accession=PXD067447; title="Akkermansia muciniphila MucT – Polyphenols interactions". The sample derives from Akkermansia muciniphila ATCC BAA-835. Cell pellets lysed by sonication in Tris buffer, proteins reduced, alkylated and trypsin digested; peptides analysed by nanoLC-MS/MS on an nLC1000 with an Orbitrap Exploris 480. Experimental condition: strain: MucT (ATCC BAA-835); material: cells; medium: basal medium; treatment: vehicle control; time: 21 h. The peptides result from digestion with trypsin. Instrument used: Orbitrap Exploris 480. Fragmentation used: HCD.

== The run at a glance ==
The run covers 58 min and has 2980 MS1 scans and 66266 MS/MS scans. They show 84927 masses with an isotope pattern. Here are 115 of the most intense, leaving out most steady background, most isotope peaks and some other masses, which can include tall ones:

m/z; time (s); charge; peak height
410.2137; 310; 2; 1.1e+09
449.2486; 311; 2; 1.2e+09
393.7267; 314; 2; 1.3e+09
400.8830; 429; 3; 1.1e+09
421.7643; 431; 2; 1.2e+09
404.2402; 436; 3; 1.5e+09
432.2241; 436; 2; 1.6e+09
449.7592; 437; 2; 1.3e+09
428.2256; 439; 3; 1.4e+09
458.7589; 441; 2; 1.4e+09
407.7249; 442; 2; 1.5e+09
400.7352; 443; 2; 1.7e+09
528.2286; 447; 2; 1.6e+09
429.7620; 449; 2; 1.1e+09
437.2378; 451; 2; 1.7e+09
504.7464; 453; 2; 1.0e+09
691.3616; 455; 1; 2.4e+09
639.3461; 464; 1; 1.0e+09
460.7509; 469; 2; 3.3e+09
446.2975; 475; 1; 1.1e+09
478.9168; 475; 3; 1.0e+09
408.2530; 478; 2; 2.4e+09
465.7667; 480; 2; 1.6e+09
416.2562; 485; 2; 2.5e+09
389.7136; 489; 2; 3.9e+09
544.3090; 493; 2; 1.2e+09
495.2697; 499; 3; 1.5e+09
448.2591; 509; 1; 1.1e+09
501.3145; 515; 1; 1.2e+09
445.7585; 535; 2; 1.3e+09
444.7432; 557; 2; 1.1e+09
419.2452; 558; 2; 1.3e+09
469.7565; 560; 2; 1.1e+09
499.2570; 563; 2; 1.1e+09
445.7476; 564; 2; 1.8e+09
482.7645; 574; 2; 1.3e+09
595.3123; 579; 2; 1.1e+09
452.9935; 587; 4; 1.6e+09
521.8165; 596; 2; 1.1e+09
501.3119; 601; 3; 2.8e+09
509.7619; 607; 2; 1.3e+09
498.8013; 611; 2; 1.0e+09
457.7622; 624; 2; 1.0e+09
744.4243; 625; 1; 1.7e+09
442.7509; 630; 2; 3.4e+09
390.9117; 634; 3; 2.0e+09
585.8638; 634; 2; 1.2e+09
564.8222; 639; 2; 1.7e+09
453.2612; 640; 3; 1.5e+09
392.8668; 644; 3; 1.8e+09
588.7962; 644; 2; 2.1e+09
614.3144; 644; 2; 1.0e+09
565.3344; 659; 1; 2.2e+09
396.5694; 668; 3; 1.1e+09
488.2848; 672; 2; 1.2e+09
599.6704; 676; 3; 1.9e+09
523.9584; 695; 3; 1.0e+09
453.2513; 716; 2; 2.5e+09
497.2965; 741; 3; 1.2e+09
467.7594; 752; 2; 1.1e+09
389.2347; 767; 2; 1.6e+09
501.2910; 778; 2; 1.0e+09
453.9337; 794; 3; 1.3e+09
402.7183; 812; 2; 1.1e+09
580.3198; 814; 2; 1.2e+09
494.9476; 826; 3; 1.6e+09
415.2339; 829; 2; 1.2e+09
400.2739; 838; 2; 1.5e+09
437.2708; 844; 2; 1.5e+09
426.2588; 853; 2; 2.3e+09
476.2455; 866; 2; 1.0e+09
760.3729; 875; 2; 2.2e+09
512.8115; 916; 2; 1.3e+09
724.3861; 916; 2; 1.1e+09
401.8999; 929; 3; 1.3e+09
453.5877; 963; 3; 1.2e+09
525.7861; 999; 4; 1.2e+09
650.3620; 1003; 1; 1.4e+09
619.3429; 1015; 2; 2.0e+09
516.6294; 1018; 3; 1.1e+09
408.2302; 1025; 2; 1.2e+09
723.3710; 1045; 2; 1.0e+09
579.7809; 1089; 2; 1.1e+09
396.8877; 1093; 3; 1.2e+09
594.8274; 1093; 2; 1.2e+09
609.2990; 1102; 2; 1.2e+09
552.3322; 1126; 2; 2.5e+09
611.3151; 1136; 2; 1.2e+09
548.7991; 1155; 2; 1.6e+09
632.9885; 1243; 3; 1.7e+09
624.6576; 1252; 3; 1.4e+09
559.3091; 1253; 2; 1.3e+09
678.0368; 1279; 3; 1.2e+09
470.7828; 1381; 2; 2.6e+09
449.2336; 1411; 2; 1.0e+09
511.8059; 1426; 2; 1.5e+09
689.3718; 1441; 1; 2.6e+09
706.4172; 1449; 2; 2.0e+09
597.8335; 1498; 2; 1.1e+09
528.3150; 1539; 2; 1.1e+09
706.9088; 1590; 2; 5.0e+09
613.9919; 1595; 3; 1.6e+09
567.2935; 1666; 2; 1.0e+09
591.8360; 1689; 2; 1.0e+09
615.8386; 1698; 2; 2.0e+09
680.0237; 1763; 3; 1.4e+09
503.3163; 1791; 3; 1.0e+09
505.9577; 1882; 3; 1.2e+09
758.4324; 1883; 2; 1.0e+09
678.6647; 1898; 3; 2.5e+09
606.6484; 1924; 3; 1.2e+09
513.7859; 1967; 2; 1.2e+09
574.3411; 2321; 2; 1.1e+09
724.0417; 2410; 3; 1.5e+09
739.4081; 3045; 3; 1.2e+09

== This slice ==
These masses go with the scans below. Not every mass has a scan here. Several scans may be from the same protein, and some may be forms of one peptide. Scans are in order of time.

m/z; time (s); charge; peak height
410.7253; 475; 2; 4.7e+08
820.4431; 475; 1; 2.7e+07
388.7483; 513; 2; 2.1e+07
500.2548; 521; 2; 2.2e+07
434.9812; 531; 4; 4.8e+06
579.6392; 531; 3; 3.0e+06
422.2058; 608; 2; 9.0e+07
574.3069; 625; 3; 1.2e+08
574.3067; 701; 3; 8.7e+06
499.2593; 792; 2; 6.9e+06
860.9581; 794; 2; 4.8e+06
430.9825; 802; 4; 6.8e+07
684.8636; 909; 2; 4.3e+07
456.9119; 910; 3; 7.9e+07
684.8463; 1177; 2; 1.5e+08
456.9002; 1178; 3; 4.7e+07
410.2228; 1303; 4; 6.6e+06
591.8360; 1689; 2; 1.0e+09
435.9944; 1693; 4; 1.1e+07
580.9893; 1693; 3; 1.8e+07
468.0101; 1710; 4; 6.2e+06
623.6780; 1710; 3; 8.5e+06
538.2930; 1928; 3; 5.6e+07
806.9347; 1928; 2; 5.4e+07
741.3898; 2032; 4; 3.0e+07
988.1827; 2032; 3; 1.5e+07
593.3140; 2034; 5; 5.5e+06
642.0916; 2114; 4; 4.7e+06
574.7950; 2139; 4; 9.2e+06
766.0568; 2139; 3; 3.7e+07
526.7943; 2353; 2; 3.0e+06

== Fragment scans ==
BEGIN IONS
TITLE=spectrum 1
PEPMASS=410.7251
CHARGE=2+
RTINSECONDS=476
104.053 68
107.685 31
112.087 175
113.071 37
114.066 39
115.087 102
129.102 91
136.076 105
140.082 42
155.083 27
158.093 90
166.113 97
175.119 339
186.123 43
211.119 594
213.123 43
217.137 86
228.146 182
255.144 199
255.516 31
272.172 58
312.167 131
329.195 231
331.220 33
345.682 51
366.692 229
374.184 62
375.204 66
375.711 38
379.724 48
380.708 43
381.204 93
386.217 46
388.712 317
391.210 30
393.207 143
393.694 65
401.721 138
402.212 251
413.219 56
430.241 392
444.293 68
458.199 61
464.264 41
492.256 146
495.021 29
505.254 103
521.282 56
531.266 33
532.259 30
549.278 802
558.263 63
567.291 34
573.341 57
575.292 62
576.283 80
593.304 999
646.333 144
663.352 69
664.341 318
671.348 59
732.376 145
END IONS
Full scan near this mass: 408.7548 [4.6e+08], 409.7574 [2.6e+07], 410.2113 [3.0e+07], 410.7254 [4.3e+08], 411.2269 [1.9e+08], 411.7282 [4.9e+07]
Putative peptide: ARYTGPR 99%
From: Small ribosomal subunit protein uS4 (rpsD, B2UNG3)
Peak labels:
m/z 175.119: y_1
m/z 272.172: y_2
m/z 329.195: y_3
m/z 430.241: y_4
m/z 593.304: y_5
m/z 375.204: y_6(2+)
m/z 228.146: b_2
m/z 391.210: b_3
m/z 492.256: b_4
m/z 549.278: b_5
m/z 646.333: b_6
m/z 158.093: y_1-NH3
m/z 255.144: y_2-NH3
m/z 312.167: y_3-NH3
m/z 413.219: y_4-NH3
m/z 575.292: y_5-H2O
m/z 576.283: y_5-NH3
m/z 732.376: y_6-NH3
m/z 366.692: y_6-NH3(2+)
m/z 211.119: b_2-NH3
m/z 374.184: b_3-NH3
m/z 531.266: b_5-H2O
m/z 464.264: a_4
m/z 521.282: a_5
m/z 401.721: parent-H2O(2+)
m/z 402.212: parent-NH3(2+)
m/z 155.083: internal GP
m/z 112.087: imm(R-NH3)
m/z 136.076: imm(Y)

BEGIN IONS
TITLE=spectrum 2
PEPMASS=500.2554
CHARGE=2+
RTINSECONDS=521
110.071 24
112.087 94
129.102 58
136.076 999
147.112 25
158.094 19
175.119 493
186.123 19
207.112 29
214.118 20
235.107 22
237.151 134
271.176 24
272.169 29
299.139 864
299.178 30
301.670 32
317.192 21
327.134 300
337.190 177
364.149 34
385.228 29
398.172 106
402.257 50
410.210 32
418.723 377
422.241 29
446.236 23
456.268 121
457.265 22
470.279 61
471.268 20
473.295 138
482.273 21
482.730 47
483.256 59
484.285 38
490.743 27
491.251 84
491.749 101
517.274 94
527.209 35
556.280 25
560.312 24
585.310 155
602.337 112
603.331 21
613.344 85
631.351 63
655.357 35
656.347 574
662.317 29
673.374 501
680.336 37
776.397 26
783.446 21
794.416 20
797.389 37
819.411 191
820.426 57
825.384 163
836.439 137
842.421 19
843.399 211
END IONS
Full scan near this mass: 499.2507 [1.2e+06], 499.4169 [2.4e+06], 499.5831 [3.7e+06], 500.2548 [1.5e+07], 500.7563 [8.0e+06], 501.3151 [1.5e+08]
Putative peptide: YYAEAARR 99%
From: Small ribosomal subunit protein uS4 (rpsD, B2UNG3)
Peak labels:
m/z 175.119: y_1
m/z 402.257: y_3
m/z 473.295: y_4
m/z 237.151: y_4(2+)
m/z 602.337: y_5
m/z 301.670: y_5(2+)
m/z 673.374: y_6
m/z 337.190: y_6(2+)
m/z 836.439: y_7
m/z 418.723: y_7(2+)
m/z 327.134: b_2
m/z 398.172: b_3
m/z 527.209: b_4
m/z 825.384: b_7
m/z 158.094: y_1-NH3
m/z 385.228: y_3-NH3
m/z 456.268: y_4-NH3
m/z 585.310: y_5-NH3
m/z 655.357: y_6-H2O
m/z 656.347: y_6-NH3
m/z 819.411: y_7-NH3
m/z 410.210: y_7-NH3(2+)
m/z 299.139: a_2
m/z 797.389: a_7
m/z 491.251: parent-H2O(2+)
m/z 207.112: internal YA-CO
m/z 235.107: internal YA
m/z 364.149: internal YAE
m/z 112.087: imm(R-NH3)
m/z 136.076: imm(Y)
m/z 491.749: parent-H2O(2+) isotope

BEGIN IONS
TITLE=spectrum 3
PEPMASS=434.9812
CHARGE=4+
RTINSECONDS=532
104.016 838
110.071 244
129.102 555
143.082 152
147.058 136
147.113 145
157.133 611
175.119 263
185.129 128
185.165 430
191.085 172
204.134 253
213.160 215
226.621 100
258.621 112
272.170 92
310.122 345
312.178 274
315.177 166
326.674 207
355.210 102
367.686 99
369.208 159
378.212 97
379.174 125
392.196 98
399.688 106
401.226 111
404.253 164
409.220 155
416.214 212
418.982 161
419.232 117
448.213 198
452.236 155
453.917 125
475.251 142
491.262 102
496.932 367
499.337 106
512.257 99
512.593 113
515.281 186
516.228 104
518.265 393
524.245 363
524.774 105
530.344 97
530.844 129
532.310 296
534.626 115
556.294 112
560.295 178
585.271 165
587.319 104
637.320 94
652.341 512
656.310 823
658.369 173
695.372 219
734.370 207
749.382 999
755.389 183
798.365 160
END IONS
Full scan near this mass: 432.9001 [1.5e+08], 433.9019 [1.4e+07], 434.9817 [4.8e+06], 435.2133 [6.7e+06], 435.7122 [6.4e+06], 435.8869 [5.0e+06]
Putative peptide: ALEKRPFPPGQHGM(+15.99)R 99%
From: Small ribosomal subunit protein uS4 (rpsD, B2UNG3)
Peak labels:
m/z 175.119: y_1
m/z 379.174: y_3
m/z 516.228: y_4
m/z 258.621: y_4(2+)
m/z 798.365: y_7
m/z 399.688: y_7(2+)
m/z 448.213: y_8(2+)
m/z 475.251: y_12(3+)
m/z 518.265: y_13(3+)
m/z 185.129: b_2
m/z 315.177: y_3-CH4SO
m/z 452.236: y_4-CH4SO
m/z 226.621: y_4-CH4SO(2+)
m/z 637.320: y_6-CH4SO
m/z 734.370: y_7-CH4SO
m/z 367.686: y_7-CH4SO(2+)
m/z 416.214: y_8-CH4SO(2+)
m/z 157.133: a_2
m/z 418.982: parent-CH4SO(4+)
m/z 110.071: imm(H)
m/z 419.232: parent-CH4SO(4+) isotope

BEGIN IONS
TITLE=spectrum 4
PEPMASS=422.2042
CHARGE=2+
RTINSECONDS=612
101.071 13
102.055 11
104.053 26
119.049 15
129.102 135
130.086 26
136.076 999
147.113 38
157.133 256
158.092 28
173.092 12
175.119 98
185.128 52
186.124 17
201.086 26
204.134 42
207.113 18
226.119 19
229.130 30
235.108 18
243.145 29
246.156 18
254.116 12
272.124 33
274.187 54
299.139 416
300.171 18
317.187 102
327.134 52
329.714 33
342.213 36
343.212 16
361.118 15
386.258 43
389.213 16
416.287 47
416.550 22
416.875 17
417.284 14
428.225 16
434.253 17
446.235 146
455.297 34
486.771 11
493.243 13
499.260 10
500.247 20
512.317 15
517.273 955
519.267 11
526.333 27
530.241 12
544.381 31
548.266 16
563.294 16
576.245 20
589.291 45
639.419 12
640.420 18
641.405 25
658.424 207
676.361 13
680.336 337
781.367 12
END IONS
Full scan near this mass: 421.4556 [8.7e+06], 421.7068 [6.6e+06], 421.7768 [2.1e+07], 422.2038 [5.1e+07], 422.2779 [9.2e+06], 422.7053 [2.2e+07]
Against scan 2, this peptide measures about 156.10 Da lighter. Recurring here: scan 2's b_2 and y_1. Shifted by that mass: that scan's y_3 to 246.156 (y_2 here), y_5 to 446.235 (y_4 here), y_6 to 517.273 (y_5 here), y_7 to 680.336 (y_6 here).
Putative peptide: YYAEAAR 99%
From: Small ribosomal subunit protein uS4 (rpsD, B2UNG3)
Peak labels:
m/z 175.119: y_1
m/z 246.156: y_2
m/z 446.235: y_4
m/z 517.273: y_5
m/z 680.336: y_6
m/z 327.134: b_2
m/z 158.092: y_1-NH3
m/z 229.130: y_2-NH3
m/z 428.225: y_4-H2O
m/z 499.260: y_5-H2O
m/z 500.247: y_5-NH3
m/z 299.139: a_2
m/z 173.092: internal AE-CO
m/z 201.086: internal AE
m/z 207.113: internal YA-CO
m/z 235.108: internal YA
m/z 254.116: internal AEA-H2O
m/z 272.124: internal AEA
m/z 102.055: imm(E)
m/z 136.076: imm(Y)
Likely co-fragmented peptide: AINKVLGK/2 at m/z 421.78, with y_1 147.113, b_2 185.128, y_2 204.134, y_4 416.287, b_5 526.333, y_5 544.381, b_6 639.419, y_6 658.424

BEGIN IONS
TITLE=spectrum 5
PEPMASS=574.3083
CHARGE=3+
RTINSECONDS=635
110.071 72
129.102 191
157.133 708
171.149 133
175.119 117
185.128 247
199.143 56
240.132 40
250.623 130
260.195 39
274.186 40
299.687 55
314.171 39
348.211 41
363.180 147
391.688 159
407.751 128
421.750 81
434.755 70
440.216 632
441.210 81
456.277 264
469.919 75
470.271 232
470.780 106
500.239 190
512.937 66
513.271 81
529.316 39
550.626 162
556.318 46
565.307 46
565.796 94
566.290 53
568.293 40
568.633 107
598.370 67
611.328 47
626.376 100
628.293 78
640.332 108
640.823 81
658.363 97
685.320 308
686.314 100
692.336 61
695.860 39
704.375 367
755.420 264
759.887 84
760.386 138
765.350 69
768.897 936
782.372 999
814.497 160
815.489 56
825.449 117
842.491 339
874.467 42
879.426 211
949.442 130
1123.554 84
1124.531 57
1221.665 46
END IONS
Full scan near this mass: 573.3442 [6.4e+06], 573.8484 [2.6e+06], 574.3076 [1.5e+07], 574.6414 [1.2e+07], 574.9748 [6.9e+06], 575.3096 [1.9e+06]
Relative to scan 3, the neutral mass is about 15.99 Da lighter. The peaks in common include that scan's b_2 and y_1. Moved by the same mass, divided by the ion's charge: that scan's y_3 to 363.180, y_4 to 500.239, y_4(2+) to 250.623, y_7 to 782.372, y_7(2+) to 391.688.
Putative peptide: ALEKRPFPPGQHGMR 99%
From: Small ribosomal subunit protein uS4 (rpsD, B2UNG3)
Peak labels:
m/z 175.119: y_1
m/z 363.180: y_3
m/z 500.239: y_4
m/z 250.623: y_4(2+)
m/z 628.293: y_5
m/z 685.320: y_6
m/z 782.372: y_7
m/z 391.688: y_7(2+)
m/z 879.426: y_8
m/z 440.216: y_8(2+)
m/z 1123.554: y_10
m/z 640.332: y_11(2+)
m/z 704.375: y_12(2+)
m/z 469.919: y_12(3+)
m/z 768.897: y_13(2+)
m/z 512.937: y_13(3+)
m/z 550.626: y_14(3+)
m/z 185.128: b_2
m/z 314.171: b_3
m/z 598.370: b_5
m/z 299.687: b_5(2+)
m/z 348.211: b_6(2+)
m/z 842.491: b_7
m/z 421.750: b_7(2+)
m/z 470.271: b_8(2+)
m/z 1221.665: b_11
m/z 765.350: y_7-NH3
m/z 695.860: y_12-NH3(2+)
m/z 759.887: y_13-H2O(2+)
m/z 760.386: y_13-NH3(2+)
m/z 157.133: a_2
m/z 814.497: a_7
m/z 568.633: parent-NH3(3+)
m/z 110.071: imm(H)
m/z 513.271: y_13(3+) isotope

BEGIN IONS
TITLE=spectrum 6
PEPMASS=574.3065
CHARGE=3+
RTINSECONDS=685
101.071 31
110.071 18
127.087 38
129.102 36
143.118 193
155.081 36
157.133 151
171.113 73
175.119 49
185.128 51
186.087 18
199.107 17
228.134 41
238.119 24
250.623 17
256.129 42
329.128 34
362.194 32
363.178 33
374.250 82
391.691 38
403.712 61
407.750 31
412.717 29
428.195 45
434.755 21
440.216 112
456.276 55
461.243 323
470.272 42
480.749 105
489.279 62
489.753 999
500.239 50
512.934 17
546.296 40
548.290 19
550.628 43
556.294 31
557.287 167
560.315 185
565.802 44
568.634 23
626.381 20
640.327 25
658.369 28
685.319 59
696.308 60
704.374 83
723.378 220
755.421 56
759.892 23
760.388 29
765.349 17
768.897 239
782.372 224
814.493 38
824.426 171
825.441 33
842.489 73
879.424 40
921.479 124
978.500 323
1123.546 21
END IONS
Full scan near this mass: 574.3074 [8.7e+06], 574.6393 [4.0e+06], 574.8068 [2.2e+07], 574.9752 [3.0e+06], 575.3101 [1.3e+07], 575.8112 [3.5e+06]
The same precursor as scan 5. Shared peaks include that scan's y_8, y_8(2+), y_10, y_11(2+), y_12(2+), y_13(2+), y_13(3+) and y_14(3+).
Putative peptide: ALEKRPFPPGQHGMR 99%
From: Small ribosomal subunit protein uS4 (rpsD, B2UNG3)
Peak labels:
m/z 175.119: y_1
m/z 363.178: y_3
m/z 500.239: y_4
m/z 250.623: y_4(2+)
m/z 685.319: y_6
m/z 782.372: y_7
m/z 391.691: y_7(2+)
m/z 879.424: y_8
m/z 440.216: y_8(2+)
m/z 1123.546: y_10
m/z 640.327: y_11(2+)
m/z 704.374: y_12(2+)
m/z 768.897: y_13(2+)
m/z 512.934: y_13(3+)
m/z 825.441: y_14(2+)
m/z 550.628: y_14(3+)
m/z 185.128: b_2
m/z 842.489: b_7
m/z 470.272: b_8(2+)
m/z 765.349: y_7-NH3
m/z 759.892: y_13-H2O(2+)
m/z 760.388: y_13-NH3(2+)
m/z 157.133: a_2
m/z 814.493: a_7
m/z 568.634: parent-NH3(3+)
m/z 101.071: imm(Q)
m/z 110.071: imm(H)
Likely co-fragmented peptide: GIGPTYADKAR/2 at m/z 574.81, with b_2 171.113, b_3 228.134, y_3 374.250, y_4 489.279, y_5 560.315, y_6 723.378, y_7 824.426, y_8 921.479, y_9 978.500

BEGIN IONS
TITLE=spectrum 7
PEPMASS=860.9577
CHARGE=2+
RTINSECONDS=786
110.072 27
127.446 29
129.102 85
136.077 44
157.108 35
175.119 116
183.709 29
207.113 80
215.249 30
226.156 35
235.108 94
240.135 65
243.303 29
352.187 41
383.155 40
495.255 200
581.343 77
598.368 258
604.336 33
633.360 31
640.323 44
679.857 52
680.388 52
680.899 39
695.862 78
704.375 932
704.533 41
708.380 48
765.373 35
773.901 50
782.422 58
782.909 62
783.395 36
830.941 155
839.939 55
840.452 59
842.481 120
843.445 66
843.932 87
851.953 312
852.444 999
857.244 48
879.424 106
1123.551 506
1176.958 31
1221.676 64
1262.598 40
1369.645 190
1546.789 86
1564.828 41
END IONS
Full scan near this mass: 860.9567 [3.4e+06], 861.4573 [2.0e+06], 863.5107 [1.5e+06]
The same neutral mass as scan 5, at another charge, but 3 min later. Recurring here: scan 5's b_5, b_7, b_11, y_1, y_8, y_10, y_11(2+) and y_12(2+).
Putative peptide: ALEKRPFPPGQHGMR 99%
From: Small ribosomal subunit protein uS4 (rpsD, B2UNG3)
Peak labels:
m/z 175.119: y_1
m/z 879.424: y_8
m/z 1123.551: y_10
m/z 640.323: y_11(2+)
m/z 704.375: y_12(2+)
m/z 598.368: b_5
m/z 842.481: b_7
m/z 1221.676: b_11
m/z 708.380: b_13(2+)
m/z 1546.789: b_14
m/z 773.901: b_14(2+)
m/z 157.108: y_1-H2O
m/z 695.862: y_12-NH3(2+)
m/z 581.343: b_5-NH3
m/z 851.953: parent-H2O(2+)
m/z 852.444: parent-NH3(2+)
m/z 110.072: imm(H)

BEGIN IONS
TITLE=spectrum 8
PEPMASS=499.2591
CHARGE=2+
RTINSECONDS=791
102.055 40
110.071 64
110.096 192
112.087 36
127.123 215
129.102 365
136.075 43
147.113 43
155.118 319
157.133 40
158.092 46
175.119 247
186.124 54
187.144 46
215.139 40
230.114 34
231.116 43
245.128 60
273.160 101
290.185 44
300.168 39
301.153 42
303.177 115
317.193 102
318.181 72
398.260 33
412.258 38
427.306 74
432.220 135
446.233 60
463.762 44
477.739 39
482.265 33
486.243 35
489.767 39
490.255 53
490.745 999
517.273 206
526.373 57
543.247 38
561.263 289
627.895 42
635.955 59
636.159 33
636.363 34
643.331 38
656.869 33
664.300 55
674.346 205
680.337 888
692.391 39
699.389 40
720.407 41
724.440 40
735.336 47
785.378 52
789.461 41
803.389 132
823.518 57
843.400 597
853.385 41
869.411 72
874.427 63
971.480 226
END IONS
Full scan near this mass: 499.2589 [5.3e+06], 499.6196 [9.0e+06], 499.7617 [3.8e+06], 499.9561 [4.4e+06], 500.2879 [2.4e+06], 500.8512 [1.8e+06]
Relative to scan 4, this peptide measures about 154.11 Da heavier. Recurring here: scan 4's y_1, y_4, y_5 and y_6.
Putative peptide: (+26.02)-KYYAEAAR 90%
From: Small ribosomal subunit protein uS4 (rpsD, B2UNG3)
Peak labels:
m/z 175.119: y_1
m/z 317.193: y_3
m/z 446.233: y_4
m/z 517.273: y_5
m/z 680.337: y_6
m/z 843.400: y_7
m/z 155.118: b_1
m/z 318.181: b_2
m/z 158.092: y_1-NH3
m/z 300.168: b_2-H2O
m/z 301.153: b_2-NH3
m/z 664.300: b_5-NH3
m/z 735.336: b_6-NH3
m/z 127.123: a_1
m/z 290.185: a_2
m/z 490.255: parent-H2O(2+)
m/z 490.745: parent-NH3(2+)
m/z 102.055: imm(E)
m/z 112.087: imm(R-NH3)
m/z 136.075: imm(Y)

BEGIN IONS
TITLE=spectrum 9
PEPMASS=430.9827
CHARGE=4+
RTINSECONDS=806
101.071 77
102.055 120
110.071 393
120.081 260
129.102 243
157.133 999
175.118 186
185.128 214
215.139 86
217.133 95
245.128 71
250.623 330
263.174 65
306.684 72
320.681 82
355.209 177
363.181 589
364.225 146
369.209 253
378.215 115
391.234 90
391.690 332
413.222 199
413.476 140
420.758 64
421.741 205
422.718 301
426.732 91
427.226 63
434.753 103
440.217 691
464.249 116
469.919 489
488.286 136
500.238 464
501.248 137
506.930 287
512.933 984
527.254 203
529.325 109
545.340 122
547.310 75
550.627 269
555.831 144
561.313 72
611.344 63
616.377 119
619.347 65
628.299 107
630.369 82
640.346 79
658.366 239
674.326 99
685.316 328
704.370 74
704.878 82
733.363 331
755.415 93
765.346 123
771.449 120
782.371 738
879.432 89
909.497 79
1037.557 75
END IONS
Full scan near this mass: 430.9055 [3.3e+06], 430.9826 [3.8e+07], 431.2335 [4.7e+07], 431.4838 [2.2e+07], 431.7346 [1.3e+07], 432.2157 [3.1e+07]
Same neutral mass as scan 7, at another charge and at about the same time. Shared peaks include that scan's y_1, y_8 and y_12(2+).
Putative peptide: ALEKRPFPPGQHGMR 99%
From: Small ribosomal subunit protein uS4 (rpsD, B2UNG3)
Peak labels:
m/z 175.118: y_1
m/z 363.181: y_3
m/z 500.238: y_4
m/z 250.623: y_4(2+)
m/z 628.299: y_5
m/z 685.316: y_6
m/z 782.371: y_7
m/z 391.690: y_7(2+)
m/z 879.432: y_8
m/z 440.217: y_8(2+)
m/z 704.370: y_12(2+)
m/z 469.919: y_12(3+)
m/z 512.933: y_13(3+)
m/z 550.627: y_14(3+)
m/z 413.222: y_14(4+)
m/z 185.128: b_2
m/z 547.310: b_10(2+)
m/z 611.344: b_11(2+)
m/z 765.346: y_7-NH3
m/z 157.133: a_2
m/z 217.133: internal PF-CO
m/z 245.128: internal PF
m/z 529.325: internal KRPF
m/z 101.071: imm(Q)
m/z 102.055: imm(E)
m/z 110.071: imm(H)
m/z 120.081: imm(F)
m/z 413.476: y_14(4+) isotope
m/z 704.878: y_12(2+) isotope
Likely co-fragmented peptide: RTPDGFAEKIR/3 at m/z 430.57, with b_3 355.209, b_5 527.254, y_4 545.340, y_5 616.377, b_6 674.326

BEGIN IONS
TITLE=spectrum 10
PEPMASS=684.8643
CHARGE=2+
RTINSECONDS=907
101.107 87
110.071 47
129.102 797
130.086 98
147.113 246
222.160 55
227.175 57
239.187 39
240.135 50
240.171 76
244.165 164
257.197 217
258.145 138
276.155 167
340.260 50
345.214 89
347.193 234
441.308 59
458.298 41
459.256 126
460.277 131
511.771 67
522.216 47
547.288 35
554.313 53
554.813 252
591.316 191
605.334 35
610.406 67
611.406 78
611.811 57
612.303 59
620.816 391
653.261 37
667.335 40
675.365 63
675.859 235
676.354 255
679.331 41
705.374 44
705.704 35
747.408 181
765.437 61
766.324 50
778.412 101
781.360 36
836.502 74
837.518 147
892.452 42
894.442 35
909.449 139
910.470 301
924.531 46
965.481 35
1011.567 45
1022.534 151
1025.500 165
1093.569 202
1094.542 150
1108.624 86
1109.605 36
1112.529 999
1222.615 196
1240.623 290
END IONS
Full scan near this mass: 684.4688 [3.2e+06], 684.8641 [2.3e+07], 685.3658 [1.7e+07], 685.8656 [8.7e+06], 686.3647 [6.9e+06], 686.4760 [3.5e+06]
Putative peptide: KKSDYGVMLAEK 99%
From: Small ribosomal subunit protein uS4 (rpsD, B2UNG3)
Peak labels:
m/z 147.113: y_1
m/z 276.155: y_2
m/z 347.193: y_3
m/z 460.277: y_4
m/z 591.316: y_5
m/z 747.408: y_7
m/z 910.470: y_8
m/z 1025.500: y_9
m/z 1112.529: y_10
m/z 1240.623: y_11
m/z 620.816: y_11(2+)
m/z 257.197: b_2
m/z 459.256: b_4
m/z 778.412: b_7
m/z 909.449: b_8
m/z 1022.534: b_9
m/z 511.771: b_9(2+)
m/z 1093.569: b_10
m/z 547.288: b_10(2+)
m/z 1222.615: b_11
m/z 611.811: b_11(2+)
m/z 129.102: y_1-H2O
m/z 130.086: y_1-NH3
m/z 258.145: y_2-H2O
m/z 892.452: y_8-H2O
m/z 612.303: y_11-NH3(2+)
m/z 239.187: b_2-H2O
m/z 240.171: b_2-NH3
m/z 101.107: a_1
m/z 675.859: parent-H2O(2+)
m/z 676.354: parent-NH3(2+)

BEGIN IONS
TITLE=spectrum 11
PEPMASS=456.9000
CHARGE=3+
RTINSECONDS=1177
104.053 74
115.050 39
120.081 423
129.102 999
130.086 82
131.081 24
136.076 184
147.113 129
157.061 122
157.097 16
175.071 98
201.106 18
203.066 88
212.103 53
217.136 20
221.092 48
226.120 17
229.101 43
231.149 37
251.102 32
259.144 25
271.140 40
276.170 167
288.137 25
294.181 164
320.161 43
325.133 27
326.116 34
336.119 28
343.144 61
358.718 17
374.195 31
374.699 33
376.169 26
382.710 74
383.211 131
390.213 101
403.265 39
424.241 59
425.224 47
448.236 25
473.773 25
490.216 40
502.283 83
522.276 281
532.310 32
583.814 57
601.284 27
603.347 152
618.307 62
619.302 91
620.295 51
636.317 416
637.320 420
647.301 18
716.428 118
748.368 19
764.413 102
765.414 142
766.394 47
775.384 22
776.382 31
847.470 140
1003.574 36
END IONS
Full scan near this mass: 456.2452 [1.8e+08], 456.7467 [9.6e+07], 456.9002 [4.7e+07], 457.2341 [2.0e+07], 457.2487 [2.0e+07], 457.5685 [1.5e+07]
Putative peptide: SDYGVMLAEKQK 99%
From: Small ribosomal subunit protein uS4 (rpsD, B2UNG3)
Peak labels:
m/z 147.113: y_1
m/z 403.265: y_3
m/z 532.310: y_4
m/z 603.347: y_5
m/z 716.428: y_6
m/z 358.718: y_6(2+)
m/z 847.470: y_7
m/z 424.241: y_7(2+)
m/z 473.773: y_8(2+)
m/z 502.283: y_9(2+)
m/z 583.814: y_10(2+)
m/z 203.066: b_2
m/z 129.102: y_1-H2O
m/z 130.086: y_1-NH3
m/z 175.071: a_2
m/z 288.137: internal GVM
m/z 320.161: internal YGV
m/z 336.119: internal DYG
m/z 104.053: imm(M)
m/z 136.076: imm(Y)
Likely co-fragmented peptide: FKNPMFK/2 at m/z 456.24, with b_2 276.170, y_2 294.181, b_3 390.213, y_3 425.224, y_4 522.276, b_5 618.307, y_5 636.317, y_6 764.413

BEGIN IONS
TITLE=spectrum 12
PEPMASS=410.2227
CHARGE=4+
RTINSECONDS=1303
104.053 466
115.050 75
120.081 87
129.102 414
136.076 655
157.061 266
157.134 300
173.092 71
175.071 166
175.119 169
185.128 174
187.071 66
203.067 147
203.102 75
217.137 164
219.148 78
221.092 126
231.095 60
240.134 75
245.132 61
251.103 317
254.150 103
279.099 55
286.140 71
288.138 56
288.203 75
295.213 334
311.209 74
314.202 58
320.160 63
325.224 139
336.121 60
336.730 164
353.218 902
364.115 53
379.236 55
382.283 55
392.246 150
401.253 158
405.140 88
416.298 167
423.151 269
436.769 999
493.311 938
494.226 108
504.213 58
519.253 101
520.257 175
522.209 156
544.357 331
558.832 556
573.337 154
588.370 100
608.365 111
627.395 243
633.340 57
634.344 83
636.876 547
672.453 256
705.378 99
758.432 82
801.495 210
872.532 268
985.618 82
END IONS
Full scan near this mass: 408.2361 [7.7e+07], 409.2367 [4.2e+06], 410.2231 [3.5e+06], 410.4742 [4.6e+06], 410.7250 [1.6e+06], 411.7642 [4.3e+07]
Against scan 11, this peptide measures about 269.18 Da heavier. Shared peaks include scan 11's b_2. Shifted by that mass: that scan's y_1 to 416.298 (y_3 here), y_3 to 672.453 (y_5 here), y_4 to 801.495 (y_6 here), y_5 to 872.532 (y_7 here), y_6 to 985.618 (y_8 here).
Putative peptide: SDYGVMLAEKQKLR 99%
From: Small ribosomal subunit protein uS4 (rpsD, B2UNG3)
Peak labels:
m/z 175.119: y_1
m/z 288.203: y_2
m/z 416.298: y_3
m/z 544.357: y_4
m/z 672.453: y_5
m/z 336.730: y_5(2+)
m/z 801.495: y_6
m/z 401.253: y_6(2+)
m/z 872.532: y_7
m/z 436.769: y_7(2+)
m/z 985.618: y_8
m/z 493.311: y_8(2+)
m/z 558.832: y_9(2+)
m/z 608.365: y_10(2+)
m/z 636.876: y_11(2+)
m/z 203.067: b_2
m/z 423.151: b_4
m/z 392.246: y_6-H2O(2+)
m/z 405.140: b_4-H2O
m/z 504.213: b_5-H2O
m/z 175.071: a_2
m/z 157.134: internal LA-CO
m/z 185.128: internal LA
m/z 217.137: internal ML-CO
m/z 221.092: internal YG
m/z 245.132: internal ML
m/z 251.103: internal DY-CO
m/z 279.099: internal DY
m/z 288.138: internal GVM
m/z 320.160: internal YGV
m/z 336.121: internal DYG
m/z 104.053: imm(M)
m/z 136.076: imm(Y)

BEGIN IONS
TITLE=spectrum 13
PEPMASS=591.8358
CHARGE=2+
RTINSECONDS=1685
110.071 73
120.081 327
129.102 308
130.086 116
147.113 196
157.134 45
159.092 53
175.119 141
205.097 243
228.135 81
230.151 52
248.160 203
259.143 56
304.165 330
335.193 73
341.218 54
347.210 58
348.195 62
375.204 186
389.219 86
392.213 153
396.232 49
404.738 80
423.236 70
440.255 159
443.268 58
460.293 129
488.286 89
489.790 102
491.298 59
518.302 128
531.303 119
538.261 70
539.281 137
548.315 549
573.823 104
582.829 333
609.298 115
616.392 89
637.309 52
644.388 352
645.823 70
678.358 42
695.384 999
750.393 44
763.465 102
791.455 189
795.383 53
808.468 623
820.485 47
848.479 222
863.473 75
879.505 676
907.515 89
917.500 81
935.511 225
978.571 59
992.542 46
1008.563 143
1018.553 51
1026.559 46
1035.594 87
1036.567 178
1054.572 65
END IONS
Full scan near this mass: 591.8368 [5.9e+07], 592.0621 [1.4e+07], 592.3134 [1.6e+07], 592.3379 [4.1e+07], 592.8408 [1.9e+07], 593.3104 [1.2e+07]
Putative peptide: no peptide assigned

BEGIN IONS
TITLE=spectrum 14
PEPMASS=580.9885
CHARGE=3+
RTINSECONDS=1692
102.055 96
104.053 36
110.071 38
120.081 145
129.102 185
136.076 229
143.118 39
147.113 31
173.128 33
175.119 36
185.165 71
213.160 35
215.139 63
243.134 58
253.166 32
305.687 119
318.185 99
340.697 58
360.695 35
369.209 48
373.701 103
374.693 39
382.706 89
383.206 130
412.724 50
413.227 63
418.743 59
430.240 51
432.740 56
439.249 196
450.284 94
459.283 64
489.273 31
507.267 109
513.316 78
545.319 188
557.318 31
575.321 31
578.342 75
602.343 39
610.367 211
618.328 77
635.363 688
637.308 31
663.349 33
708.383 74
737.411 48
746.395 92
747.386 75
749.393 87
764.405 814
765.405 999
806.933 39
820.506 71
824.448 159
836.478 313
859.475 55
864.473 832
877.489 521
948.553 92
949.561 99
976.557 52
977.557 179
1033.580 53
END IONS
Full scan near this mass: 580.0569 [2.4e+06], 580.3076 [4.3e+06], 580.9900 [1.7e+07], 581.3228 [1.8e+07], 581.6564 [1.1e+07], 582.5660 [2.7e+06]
Putative peptide: LRFQYGVLEGQFRK 99%
From: Small ribosomal subunit protein uS4 (rpsD, B2UNG3)
Peak labels:
m/z 147.113: y_1
m/z 450.284: y_3
m/z 578.342: y_4
m/z 635.363: y_5
m/z 318.185: y_5(2+)
m/z 764.405: y_6
m/z 382.706: y_6(2+)
m/z 877.489: y_7
m/z 439.249: y_7(2+)
m/z 976.557: y_8
m/z 1033.580: y_9
m/z 545.319: b_4
m/z 708.383: b_5
m/z 765.405: b_6
m/z 383.206: b_6(2+)
m/z 864.473: b_7
m/z 432.740: b_7(2+)
m/z 977.557: b_8
m/z 129.102: y_1-H2O
m/z 746.395: y_6-H2O
m/z 373.701: y_6-H2O(2+)
m/z 859.475: y_7-H2O
m/z 430.240: y_7-H2O(2+)
m/z 253.166: b_2-NH3
m/z 374.693: b_6-NH3(2+)
m/z 737.411: a_6
m/z 836.478: a_7
m/z 949.561: a_8
m/z 185.165: internal VL-CO
m/z 213.160: internal VL
m/z 215.139: internal LE-CO
m/z 243.134: internal LE
m/z 102.055: imm(E)
m/z 120.081: imm(F)
m/z 136.076: imm(Y)
Likely co-fragmented peptide: GLLKPGEEPPLPPGAIR/3 at m/z 581.01, with y_1 175.119, y_5 513.316, y_6 610.367, y_8 820.506, b_8 824.448

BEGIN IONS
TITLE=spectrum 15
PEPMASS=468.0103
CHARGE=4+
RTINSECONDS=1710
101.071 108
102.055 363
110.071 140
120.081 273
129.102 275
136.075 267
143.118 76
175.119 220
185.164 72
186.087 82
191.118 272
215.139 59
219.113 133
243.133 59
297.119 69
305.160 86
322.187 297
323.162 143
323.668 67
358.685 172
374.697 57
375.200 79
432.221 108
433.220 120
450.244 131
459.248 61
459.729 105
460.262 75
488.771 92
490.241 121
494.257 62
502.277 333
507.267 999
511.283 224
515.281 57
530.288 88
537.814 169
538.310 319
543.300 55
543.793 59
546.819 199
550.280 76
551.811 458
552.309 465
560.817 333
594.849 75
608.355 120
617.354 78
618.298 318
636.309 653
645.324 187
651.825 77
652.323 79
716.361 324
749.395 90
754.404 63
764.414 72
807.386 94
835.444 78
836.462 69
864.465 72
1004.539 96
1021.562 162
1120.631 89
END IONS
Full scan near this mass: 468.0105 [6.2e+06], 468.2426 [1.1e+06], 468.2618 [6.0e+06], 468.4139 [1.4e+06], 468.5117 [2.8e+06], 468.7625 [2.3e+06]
Putative peptide: QKLRFQYGVLEGQFR 99%
From: Small ribosomal subunit protein uS4 (rpsD, B2UNG3)
Peak labels:
m/z 175.119: y_1
m/z 322.187: y_2
m/z 450.244: y_3
m/z 507.267: y_4
m/z 636.309: y_5
m/z 749.395: y_6
m/z 375.200: y_6(2+)
m/z 1021.562: b_8
m/z 511.283: b_8(2+)
m/z 1120.631: b_9
m/z 560.817: b_9(2+)
m/z 617.354: b_10(2+)
m/z 305.160: y_2-NH3
m/z 433.220: y_3-NH3
m/z 490.241: y_4-NH3
m/z 618.298: y_5-H2O
m/z 120.081: b_2-H2O(2+)
m/z 1004.539: b_8-NH3
m/z 502.277: b_8-H2O(2+)
m/z 551.811: b_9-H2O(2+)
m/z 552.309: b_9-NH3(2+)
m/z 608.355: b_10-H2O(2+)
m/z 101.071: a_1
m/z 186.087: internal GQ
m/z 215.139: internal LE-CO
m/z 243.133: internal LE
m/z 102.055: imm(E)
m/z 136.075: imm(Y)

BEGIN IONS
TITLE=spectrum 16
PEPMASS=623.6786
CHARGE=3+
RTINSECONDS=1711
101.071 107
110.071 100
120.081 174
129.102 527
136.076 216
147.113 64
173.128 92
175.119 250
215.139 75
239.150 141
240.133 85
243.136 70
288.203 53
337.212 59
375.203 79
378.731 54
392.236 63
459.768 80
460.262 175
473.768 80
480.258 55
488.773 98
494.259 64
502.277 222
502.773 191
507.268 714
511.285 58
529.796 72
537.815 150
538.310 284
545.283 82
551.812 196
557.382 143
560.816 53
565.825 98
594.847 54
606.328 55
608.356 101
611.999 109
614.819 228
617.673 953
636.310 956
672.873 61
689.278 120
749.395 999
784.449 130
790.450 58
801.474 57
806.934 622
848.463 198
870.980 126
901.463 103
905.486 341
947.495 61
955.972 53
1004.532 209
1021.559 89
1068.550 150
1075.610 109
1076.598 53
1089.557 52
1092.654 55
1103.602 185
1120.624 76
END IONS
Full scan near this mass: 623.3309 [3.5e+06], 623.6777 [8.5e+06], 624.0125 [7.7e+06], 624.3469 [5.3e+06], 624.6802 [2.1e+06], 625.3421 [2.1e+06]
The same neutral mass as scan 15, at another charge and at about the same time. The peaks in common include scan 15's b_8(2+), b_9, b_9(2+), y_1, y_4, y_5, y_6 and y_6(2+).
Putative peptide: QKLRFQYGVLEGQFR 99%
From: Small ribosomal subunit protein uS4 (rpsD, B2UNG3)
Peak labels:
m/z 175.119: y_1
m/z 507.268: y_4
m/z 636.310: y_5
m/z 749.395: y_6
m/z 375.203: y_6(2+)
m/z 848.463: y_7
m/z 905.486: y_8
m/z 1068.550: y_9
m/z 806.934: y_13(2+)
m/z 870.980: y_14(2+)
m/z 337.212: b_5(2+)
m/z 801.474: b_6
m/z 1021.559: b_8
m/z 511.285: b_8(2+)
m/z 1120.624: b_9
m/z 560.816: b_9(2+)
m/z 239.150: b_2-H2O
m/z 240.133: b_2-NH3
m/z 120.081: b_2-H2O(2+)
m/z 784.449: b_6-NH3
m/z 392.236: b_6-H2O(2+)
m/z 473.768: b_7-H2O(2+)
m/z 1004.532: b_8-NH3
m/z 502.277: b_8-H2O(2+)
m/z 502.773: b_8-NH3(2+)
m/z 1103.602: b_9-NH3
m/z 551.812: b_9-H2O(2+)
m/z 608.356: b_10-H2O(2+)
m/z 672.873: b_11-H2O(2+)
m/z 101.071: a_1
m/z 617.673: parent-H2O(3+)
m/z 215.139: internal LE-CO
m/z 243.136: internal LE
m/z 136.076: imm(Y)

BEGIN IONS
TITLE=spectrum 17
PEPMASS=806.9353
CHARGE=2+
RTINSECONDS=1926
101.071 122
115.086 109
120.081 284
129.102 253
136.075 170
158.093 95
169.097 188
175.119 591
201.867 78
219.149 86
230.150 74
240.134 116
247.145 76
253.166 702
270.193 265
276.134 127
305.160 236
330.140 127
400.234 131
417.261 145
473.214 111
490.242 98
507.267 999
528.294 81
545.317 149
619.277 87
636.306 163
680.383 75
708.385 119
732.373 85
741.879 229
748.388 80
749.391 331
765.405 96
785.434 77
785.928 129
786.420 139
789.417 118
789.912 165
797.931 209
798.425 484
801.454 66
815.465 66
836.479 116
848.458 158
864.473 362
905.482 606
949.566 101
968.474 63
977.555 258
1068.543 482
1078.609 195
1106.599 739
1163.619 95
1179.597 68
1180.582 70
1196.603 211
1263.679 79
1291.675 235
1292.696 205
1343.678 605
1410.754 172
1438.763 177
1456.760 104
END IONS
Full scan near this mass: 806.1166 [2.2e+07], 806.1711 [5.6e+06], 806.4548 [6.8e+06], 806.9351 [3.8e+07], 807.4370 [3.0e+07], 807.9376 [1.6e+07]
Relative to scan 14, the neutral mass is about 128.09 Da lighter. Recurring here: that scan's b_4, b_5, b_6, b_7 and b_8. Moved by the same mass: scan 14's y_5 to 507.267 (y_4 here), y_6 to 636.306 (y_5 here), y_7 to 749.391 (y_6 here), y_8 to 848.458 (y_7 here), y_9 to 905.482 (y_8 here).
Putative peptide: LRFQYGVLEGQFR 99%
From: Small ribosomal subunit protein uS4 (rpsD, B2UNG3)
Peak labels:
m/z 175.119: y_1
m/z 507.267: y_4
m/z 636.306: y_5
m/z 749.391: y_6
m/z 848.458: y_7
m/z 905.482: y_8
m/z 1068.543: y_9
m/z 1196.603: y_10
m/z 1343.678: y_11
m/z 270.193: b_2
m/z 417.261: b_3
m/z 545.317: b_4
m/z 708.385: b_5
m/z 765.405: b_6
m/z 864.473: b_7
m/z 977.555: b_8
m/z 1106.599: b_9
m/z 1163.619: b_10
m/z 1291.675: b_11
m/z 1438.763: b_12
m/z 158.093: y_1-NH3
m/z 305.160: y_2-NH3
m/z 490.242: y_4-NH3
m/z 619.277: y_5-NH3
m/z 732.373: y_6-NH3
m/z 741.879: y_12-NH3(2+)
m/z 253.166: b_2-NH3
m/z 400.234: b_3-NH3
m/z 528.294: b_4-NH3
m/z 748.388: b_6-NH3
m/z 680.383: a_5
m/z 836.479: a_7
m/z 949.566: a_8
m/z 1078.609: a_9
m/z 1263.679: a_11
m/z 1410.754: a_12
m/z 797.931: parent-H2O(2+)
m/z 798.425: parent-NH3(2+)
m/z 276.134: internal FQ
m/z 101.071: imm(Q)
m/z 120.081: imm(F)
m/z 136.075: imm(Y)

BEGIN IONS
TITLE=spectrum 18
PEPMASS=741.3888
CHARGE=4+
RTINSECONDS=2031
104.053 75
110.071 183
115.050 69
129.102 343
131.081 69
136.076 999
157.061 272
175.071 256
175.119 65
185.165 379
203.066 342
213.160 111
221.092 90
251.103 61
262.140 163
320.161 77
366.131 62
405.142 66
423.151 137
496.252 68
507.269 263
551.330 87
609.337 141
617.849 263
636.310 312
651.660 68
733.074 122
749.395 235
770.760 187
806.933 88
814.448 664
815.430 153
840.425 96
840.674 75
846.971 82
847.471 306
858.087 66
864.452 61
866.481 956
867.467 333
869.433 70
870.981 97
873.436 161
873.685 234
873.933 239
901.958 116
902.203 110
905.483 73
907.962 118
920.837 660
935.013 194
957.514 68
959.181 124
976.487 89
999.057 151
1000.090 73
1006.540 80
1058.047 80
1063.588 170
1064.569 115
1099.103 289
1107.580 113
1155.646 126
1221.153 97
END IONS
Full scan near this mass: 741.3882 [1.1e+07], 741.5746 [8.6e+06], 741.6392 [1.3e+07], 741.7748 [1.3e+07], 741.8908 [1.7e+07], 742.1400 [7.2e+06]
Compared with scan 16, the neutral mass is about 1093.51 Da heavier. The peaks in common include scan 16's y_1, y_4, y_5, y_6, y_8, y_13(2+) and y_14(2+). Moved by the same mass, divided by the ion's charge: that scan's b_8(2+) to 1058.047 (b_18(2+) here), b_9(2+) to 1107.580 (b_19(2+) here).
Putative peptide: SDYGVMLAEKQKLRFQYGVLEGQFR 99%
From: Small ribosomal subunit protein uS4 (rpsD, B2UNG3)
Peak labels:
m/z 175.119: y_1
m/z 507.269: y_4
m/z 636.310: y_5
m/z 749.395: y_6
m/z 905.483: y_8
m/z 806.933: y_13(2+)
m/z 870.981: y_14(2+)
m/z 935.013: y_15(2+)
m/z 999.057: y_16(2+)
m/z 1063.588: y_17(2+)
m/z 1099.103: y_18(2+)
m/z 733.074: y_18(3+)
m/z 1155.646: y_19(2+)
m/z 770.760: y_19(3+)
m/z 1221.153: y_20(2+)
m/z 814.448: y_20(3+)
m/z 847.471: y_21(3+)
m/z 866.481: y_22(3+)
m/z 920.837: y_23(3+)
m/z 959.181: y_24(3+)
m/z 203.066: b_2
m/z 366.131: b_3
m/z 423.151: b_4
m/z 1058.047: b_18(2+)
m/z 1107.580: b_19(2+)
m/z 405.142: b_4-H2O
m/z 175.071: a_2
m/z 185.165: internal VL-CO
m/z 213.160: internal VL
m/z 221.092: internal YG
m/z 320.161: internal YGV
m/z 104.053: imm(M)
m/z 136.076: imm(Y)

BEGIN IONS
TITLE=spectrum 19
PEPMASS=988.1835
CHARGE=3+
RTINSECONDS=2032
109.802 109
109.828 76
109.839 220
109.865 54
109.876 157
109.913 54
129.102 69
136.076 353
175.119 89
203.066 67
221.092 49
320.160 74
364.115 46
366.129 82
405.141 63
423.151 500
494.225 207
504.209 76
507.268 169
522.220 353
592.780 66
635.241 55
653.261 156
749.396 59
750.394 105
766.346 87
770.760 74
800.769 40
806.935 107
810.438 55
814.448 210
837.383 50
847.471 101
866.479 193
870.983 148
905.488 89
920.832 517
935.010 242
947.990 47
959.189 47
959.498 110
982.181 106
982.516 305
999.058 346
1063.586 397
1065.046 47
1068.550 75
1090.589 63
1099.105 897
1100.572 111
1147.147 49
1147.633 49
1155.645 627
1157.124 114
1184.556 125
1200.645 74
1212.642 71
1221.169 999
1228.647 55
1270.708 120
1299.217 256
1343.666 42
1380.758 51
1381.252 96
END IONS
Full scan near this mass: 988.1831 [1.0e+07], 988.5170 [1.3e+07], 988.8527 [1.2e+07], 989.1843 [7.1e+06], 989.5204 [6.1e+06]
The same neutral mass as scan 18, at another charge and at about the same time. Recurring here: that scan's y_15(2+), y_16(2+), y_17(2+), y_18(2+), y_19(2+), y_20(2+), y_22(3+) and y_23(3+).
Putative peptide: SDYGVMLAEKQKLRFQYGVLEGQFR 99%
From: Small ribosomal subunit protein uS4 (rpsD, B2UNG3)
Peak labels:
m/z 175.119: y_1
m/z 507.268: y_4
m/z 749.396: y_6
m/z 905.488: y_8
m/z 1068.550: y_9
m/z 1343.666: y_11
m/z 750.394: y_12(2+)
m/z 806.935: y_13(2+)
m/z 870.983: y_14(2+)
m/z 935.010: y_15(2+)
m/z 999.058: y_16(2+)
m/z 1063.586: y_17(2+)
m/z 1099.105: y_18(2+)
m/z 1155.645: y_19(2+)
m/z 1221.169: y_20(2+)
m/z 1270.708: y_21(2+)
m/z 1299.217: y_22(2+)
m/z 866.479: y_22(3+)
m/z 1380.758: y_23(2+)
m/z 920.832: y_23(3+)
m/z 203.066: b_2
m/z 366.129: b_3
m/z 423.151: b_4
m/z 522.220: b_5
m/z 653.261: b_6
m/z 766.346: b_7
m/z 837.383: b_8
m/z 810.438: b_14(2+)
m/z 947.990: b_16(2+)
m/z 1228.647: b_21(2+)
m/z 1090.589: y_18-NH3(2+)
m/z 1212.642: y_20-NH3(2+)
m/z 405.141: b_4-H2O
m/z 504.209: b_5-H2O
m/z 635.241: b_6-H2O
m/z 494.225: a_5
m/z 982.181: parent-H2O(3+)
m/z 982.516: parent-NH3(3+)
m/z 221.092: internal YG
m/z 320.160: internal YGV
m/z 136.076: imm(Y)
m/z 1381.252: y_23(2+) isotope

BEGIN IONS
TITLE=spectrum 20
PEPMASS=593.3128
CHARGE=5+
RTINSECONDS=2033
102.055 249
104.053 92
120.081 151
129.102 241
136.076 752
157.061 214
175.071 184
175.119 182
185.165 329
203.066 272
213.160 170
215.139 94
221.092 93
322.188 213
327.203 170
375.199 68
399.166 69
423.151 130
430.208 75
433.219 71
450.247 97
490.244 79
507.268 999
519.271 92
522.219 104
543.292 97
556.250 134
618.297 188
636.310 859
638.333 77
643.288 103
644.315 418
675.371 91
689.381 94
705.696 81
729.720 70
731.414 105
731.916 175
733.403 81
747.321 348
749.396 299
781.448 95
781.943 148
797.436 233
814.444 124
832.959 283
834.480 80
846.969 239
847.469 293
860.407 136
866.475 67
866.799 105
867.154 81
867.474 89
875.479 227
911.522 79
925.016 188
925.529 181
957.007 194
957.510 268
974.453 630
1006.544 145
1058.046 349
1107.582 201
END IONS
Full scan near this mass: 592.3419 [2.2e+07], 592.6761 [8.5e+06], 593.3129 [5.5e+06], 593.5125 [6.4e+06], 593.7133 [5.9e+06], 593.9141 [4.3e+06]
The same neutral mass as scan 19, at another charge and at about the same time. Recurring here: that scan's b_2, b_4, b_5, y_1, y_4, y_6 and y_22(3+).
Putative peptide: SDYGVMLAEKQKLRFQYGVLEGQFR 90%
From: Small ribosomal subunit protein uS4 (rpsD, B2UNG3)
Peak labels:
m/z 175.119: y_1
m/z 322.188: y_2
m/z 450.247: y_3
m/z 507.268: y_4
m/z 636.310: y_5
m/z 749.396: y_6
m/z 375.199: y_6(2+)
m/z 814.444: y_20(3+)
m/z 847.469: y_21(3+)
m/z 866.475: y_22(3+)
m/z 203.066: b_2
m/z 423.151: b_4
m/z 522.219: b_5
m/z 1058.046: b_18(2+)
m/z 705.696: b_18(3+)
m/z 1107.582: b_19(2+)
m/z 433.219: y_3-NH3
m/z 490.244: y_4-NH3
m/z 618.297: y_5-H2O
m/z 175.071: a_2
m/z 221.092: internal YG
m/z 102.055: imm(E)
m/z 104.053: imm(M)
m/z 120.081: imm(F)
m/z 136.076: imm(Y)
Likely co-fragmented peptide: IVNLCPWEGR/2 at m/z 593.81, with b_2 213.160, b_3 327.203, y_5 644.315, y_6 747.321, y_7 860.407, y_8 974.453

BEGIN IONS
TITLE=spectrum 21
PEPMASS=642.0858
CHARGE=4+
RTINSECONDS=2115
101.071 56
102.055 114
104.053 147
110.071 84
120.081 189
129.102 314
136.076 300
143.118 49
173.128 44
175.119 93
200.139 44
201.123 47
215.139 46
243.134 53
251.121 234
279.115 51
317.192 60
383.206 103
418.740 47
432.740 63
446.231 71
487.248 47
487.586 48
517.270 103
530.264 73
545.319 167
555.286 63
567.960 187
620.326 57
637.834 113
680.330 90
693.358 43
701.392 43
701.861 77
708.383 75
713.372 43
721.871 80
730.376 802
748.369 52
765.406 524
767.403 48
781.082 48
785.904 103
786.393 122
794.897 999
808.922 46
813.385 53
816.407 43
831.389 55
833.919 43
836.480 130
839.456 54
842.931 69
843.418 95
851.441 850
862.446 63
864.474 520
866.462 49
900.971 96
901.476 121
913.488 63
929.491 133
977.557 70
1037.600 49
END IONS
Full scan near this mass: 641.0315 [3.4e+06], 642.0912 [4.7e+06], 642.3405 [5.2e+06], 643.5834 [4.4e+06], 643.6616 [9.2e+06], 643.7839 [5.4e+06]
Against scan 14, the neutral mass is about 824.37 Da heavier. Shared peaks include scan 14's b_4, b_5, b_6, b_6(2+), b_7, b_7(2+) and b_8. Moved by the same mass, divided by the ion's charge: scan 14's y_5(2+) to 730.376 (y_12(2+) here), y_6(2+) to 794.897 (y_13(2+) here), y_7(2+) to 851.441 (y_14(2+) here).
Putative peptide: LRFQYGVLEGQFRKYYAEAAR 90%
From: Small ribosomal subunit protein uS4 (rpsD, B2UNG3)
Peak labels:
m/z 175.119: y_1
m/z 317.192: y_3
m/z 446.231: y_4
m/z 517.270: y_5
m/z 680.330: y_6
m/z 637.834: y_10(2+)
m/z 701.861: y_11(2+)
m/z 730.376: y_12(2+)
m/z 487.248: y_12(3+)
m/z 794.897: y_13(2+)
m/z 530.264: y_13(3+)
m/z 851.441: y_14(2+)
m/z 567.960: y_14(3+)
m/z 900.971: y_15(2+)
m/z 929.491: y_16(2+)
m/z 545.319: b_4
m/z 708.383: b_5
m/z 765.406: b_6
m/z 383.206: b_6(2+)
m/z 864.474: b_7
m/z 432.740: b_7(2+)
m/z 977.557: b_8
m/z 693.358: y_11-NH3(2+)
m/z 721.871: y_12-NH3(2+)
m/z 786.393: y_13-NH3(2+)
m/z 842.931: y_14-NH3(2+)
m/z 748.369: b_6-NH3
m/z 836.480: a_7
m/z 215.139: internal LE-CO
m/z 243.134: internal LE
m/z 101.071: imm(Q)
m/z 102.055: imm(E)
m/z 120.081: imm(F)
m/z 136.076: imm(Y)
m/z 487.586: y_12(3+) isotope
m/z 901.476: y_15(2+) isotope

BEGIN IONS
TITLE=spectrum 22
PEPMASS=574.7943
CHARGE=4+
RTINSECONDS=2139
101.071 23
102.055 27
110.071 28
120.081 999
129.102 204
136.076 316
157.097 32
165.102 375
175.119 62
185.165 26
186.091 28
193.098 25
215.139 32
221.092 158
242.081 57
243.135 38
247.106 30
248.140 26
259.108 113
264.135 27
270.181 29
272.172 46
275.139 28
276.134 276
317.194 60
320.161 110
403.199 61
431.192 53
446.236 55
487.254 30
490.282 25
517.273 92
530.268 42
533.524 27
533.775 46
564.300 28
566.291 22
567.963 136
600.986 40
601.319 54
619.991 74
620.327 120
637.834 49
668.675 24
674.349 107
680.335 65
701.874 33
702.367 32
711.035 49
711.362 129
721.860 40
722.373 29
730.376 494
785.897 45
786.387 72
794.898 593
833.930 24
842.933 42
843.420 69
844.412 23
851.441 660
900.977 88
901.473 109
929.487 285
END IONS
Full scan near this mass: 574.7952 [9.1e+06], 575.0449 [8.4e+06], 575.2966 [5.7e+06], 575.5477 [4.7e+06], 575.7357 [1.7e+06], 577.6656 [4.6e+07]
Compared with scan 21, the neutral mass is about 269.17 Da lighter. The peaks in common include scan 21's y_12(2+), y_12(3+), y_13(2+), y_13(3+), y_14(2+), y_14(3+), y_15(2+) and y_16(2+).
Putative peptide: FQYGVLEGQFRKYYAEAAR 99%
From: Small ribosomal subunit protein uS4 (rpsD, B2UNG3)
Peak labels:
m/z 175.119: y_1
m/z 317.194: y_3
m/z 446.236: y_4
m/z 517.273: y_5
m/z 680.335: y_6
m/z 564.300: y_9(2+)
m/z 637.834: y_10(2+)
m/z 701.874: y_11(2+)
m/z 730.376: y_12(2+)
m/z 487.254: y_12(3+)
m/z 794.898: y_13(2+)
m/z 530.268: y_13(3+)
m/z 851.441: y_14(2+)
m/z 567.963: y_14(3+)
m/z 900.977: y_15(2+)
m/z 600.986: y_15(3+)
m/z 929.487: y_16(2+)
m/z 619.991: y_16(3+)
m/z 674.349: y_17(3+)
m/z 276.134: b_2
m/z 721.860: y_12-NH3(2+)
m/z 785.897: y_13-H2O(2+)
m/z 786.387: y_13-NH3(2+)
m/z 842.933: y_14-NH3(2+)
m/z 259.108: b_2-NH3
m/z 248.140: a_2
m/z 129.102: internal GV-CO
m/z 157.097: internal GV
m/z 193.098: internal YG-CO
m/z 215.139: internal LE-CO
m/z 221.092: internal YG
m/z 243.135: internal LE
m/z 270.181: internal GVL
m/z 320.161: internal YGV
m/z 101.071: imm(Q)
m/z 102.055: imm(E)
m/z 120.081: imm(F)
m/z 136.076: imm(Y)
m/z 601.319: y_15(3+) isotope
m/z 620.327: y_16(3+) isotope
m/z 901.473: y_15(2+) isotope

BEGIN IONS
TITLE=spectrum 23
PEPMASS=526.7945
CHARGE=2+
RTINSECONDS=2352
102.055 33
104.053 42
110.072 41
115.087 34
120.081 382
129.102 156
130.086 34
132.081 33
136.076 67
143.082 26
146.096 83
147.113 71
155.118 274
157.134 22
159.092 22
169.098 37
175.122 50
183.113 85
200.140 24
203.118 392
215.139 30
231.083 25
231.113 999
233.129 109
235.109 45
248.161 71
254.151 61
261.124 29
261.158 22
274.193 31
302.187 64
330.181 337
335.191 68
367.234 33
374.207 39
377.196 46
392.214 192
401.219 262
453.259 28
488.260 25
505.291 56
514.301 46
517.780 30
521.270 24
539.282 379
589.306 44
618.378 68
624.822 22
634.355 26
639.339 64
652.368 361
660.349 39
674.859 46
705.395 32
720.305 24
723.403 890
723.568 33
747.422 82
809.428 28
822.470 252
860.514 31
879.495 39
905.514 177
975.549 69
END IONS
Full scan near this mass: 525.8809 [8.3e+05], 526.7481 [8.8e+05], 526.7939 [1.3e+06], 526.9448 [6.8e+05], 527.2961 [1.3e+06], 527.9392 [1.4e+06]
Putative peptide: (+26.02)-FGVALFGSTK 70%
From: Small ribosomal subunit protein uS4 (rpsD, B2UNG3), if the peptide is right
Peak labels:
m/z 147.113: y_1
m/z 248.161: y_2
m/z 335.191: y_3
m/z 392.214: y_4
m/z 539.282: y_5
m/z 652.368: y_6
m/z 723.403: y_7
m/z 822.470: y_8
m/z 879.495: y_9
m/z 231.113: b_2
m/z 330.181: b_3
m/z 401.219: b_4
m/z 514.301: b_5
m/z 129.102: y_1-H2O
m/z 130.086: y_1-NH3
m/z 374.207: y_4-H2O
m/z 521.270: y_5-H2O
m/z 634.355: y_6-H2O
m/z 705.395: y_7-H2O
m/z 146.096: a_1
m/z 203.118: a_2
m/z 302.187: a_3
m/z 261.158: internal LF
m/z 120.081: imm(F)

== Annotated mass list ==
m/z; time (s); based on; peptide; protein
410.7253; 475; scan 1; ARYTGPR; rpsD
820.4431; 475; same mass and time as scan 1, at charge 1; ARYTGPR; rpsD
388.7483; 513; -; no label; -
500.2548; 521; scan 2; YYAEAARR; rpsD
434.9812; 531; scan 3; ALEKRPFPPGQHGM(+15.99)R; rpsD
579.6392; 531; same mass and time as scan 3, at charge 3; ALEKRPFPPGQHGM(+15.99)R; rpsD
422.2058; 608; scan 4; YYAEAAR; rpsD
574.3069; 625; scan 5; ALEKRPFPPGQHGMR; rpsD
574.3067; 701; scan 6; ALEKRPFPPGQHGMR; rpsD
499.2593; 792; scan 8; (+26.02)-KYYAEAAR; rpsD
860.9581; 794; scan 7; ALEKRPFPPGQHGMR; rpsD
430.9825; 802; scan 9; ALEKRPFPPGQHGMR; rpsD
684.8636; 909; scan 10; KKSDYGVMLAEK; rpsD
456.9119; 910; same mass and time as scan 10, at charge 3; KKSDYGVMLAEK; rpsD
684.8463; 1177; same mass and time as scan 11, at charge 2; SDYGVMLAEKQK; rpsD
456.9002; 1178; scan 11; SDYGVMLAEKQK; rpsD
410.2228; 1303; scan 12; SDYGVMLAEKQKLR; rpsD
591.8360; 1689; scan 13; no label; -
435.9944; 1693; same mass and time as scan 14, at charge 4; LRFQYGVLEGQFRK; rpsD
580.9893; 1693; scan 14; LRFQYGVLEGQFRK; rpsD
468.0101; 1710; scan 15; QKLRFQYGVLEGQFR; rpsD
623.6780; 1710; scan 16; QKLRFQYGVLEGQFR; rpsD
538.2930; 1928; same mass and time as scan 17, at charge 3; LRFQYGVLEGQFR; rpsD
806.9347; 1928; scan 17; LRFQYGVLEGQFR; rpsD
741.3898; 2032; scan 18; SDYGVMLAEKQKLRFQYGVLEGQFR; rpsD
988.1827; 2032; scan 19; SDYGVMLAEKQKLRFQYGVLEGQFR; rpsD
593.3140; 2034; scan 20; SDYGVMLAEKQKLRFQYGVLEGQFR; rpsD
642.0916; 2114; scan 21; LRFQYGVLEGQFRKYYAEAAR; rpsD
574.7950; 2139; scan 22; FQYGVLEGQFRKYYAEAAR; rpsD
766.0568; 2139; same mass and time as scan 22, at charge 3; FQYGVLEGQFRKYYAEAAR; rpsD
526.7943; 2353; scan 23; (+26.02)-FGVALFGSTK (uncertain); rpsD, if the peptide is right

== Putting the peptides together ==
- Scans 1, 2, 3, 4, 5, 6, 7, 8, 9, 10, 11, 12, 14, 15, 16, 17, 18, 19, 20, 21 and 22: 14 peptides of Small ribosomal subunit protein uS4 (rpsD, B2UNG3). These scans cover residues 2-8, 25-39 and 44-79 of its 203 residues. Scan 23 may belong here too.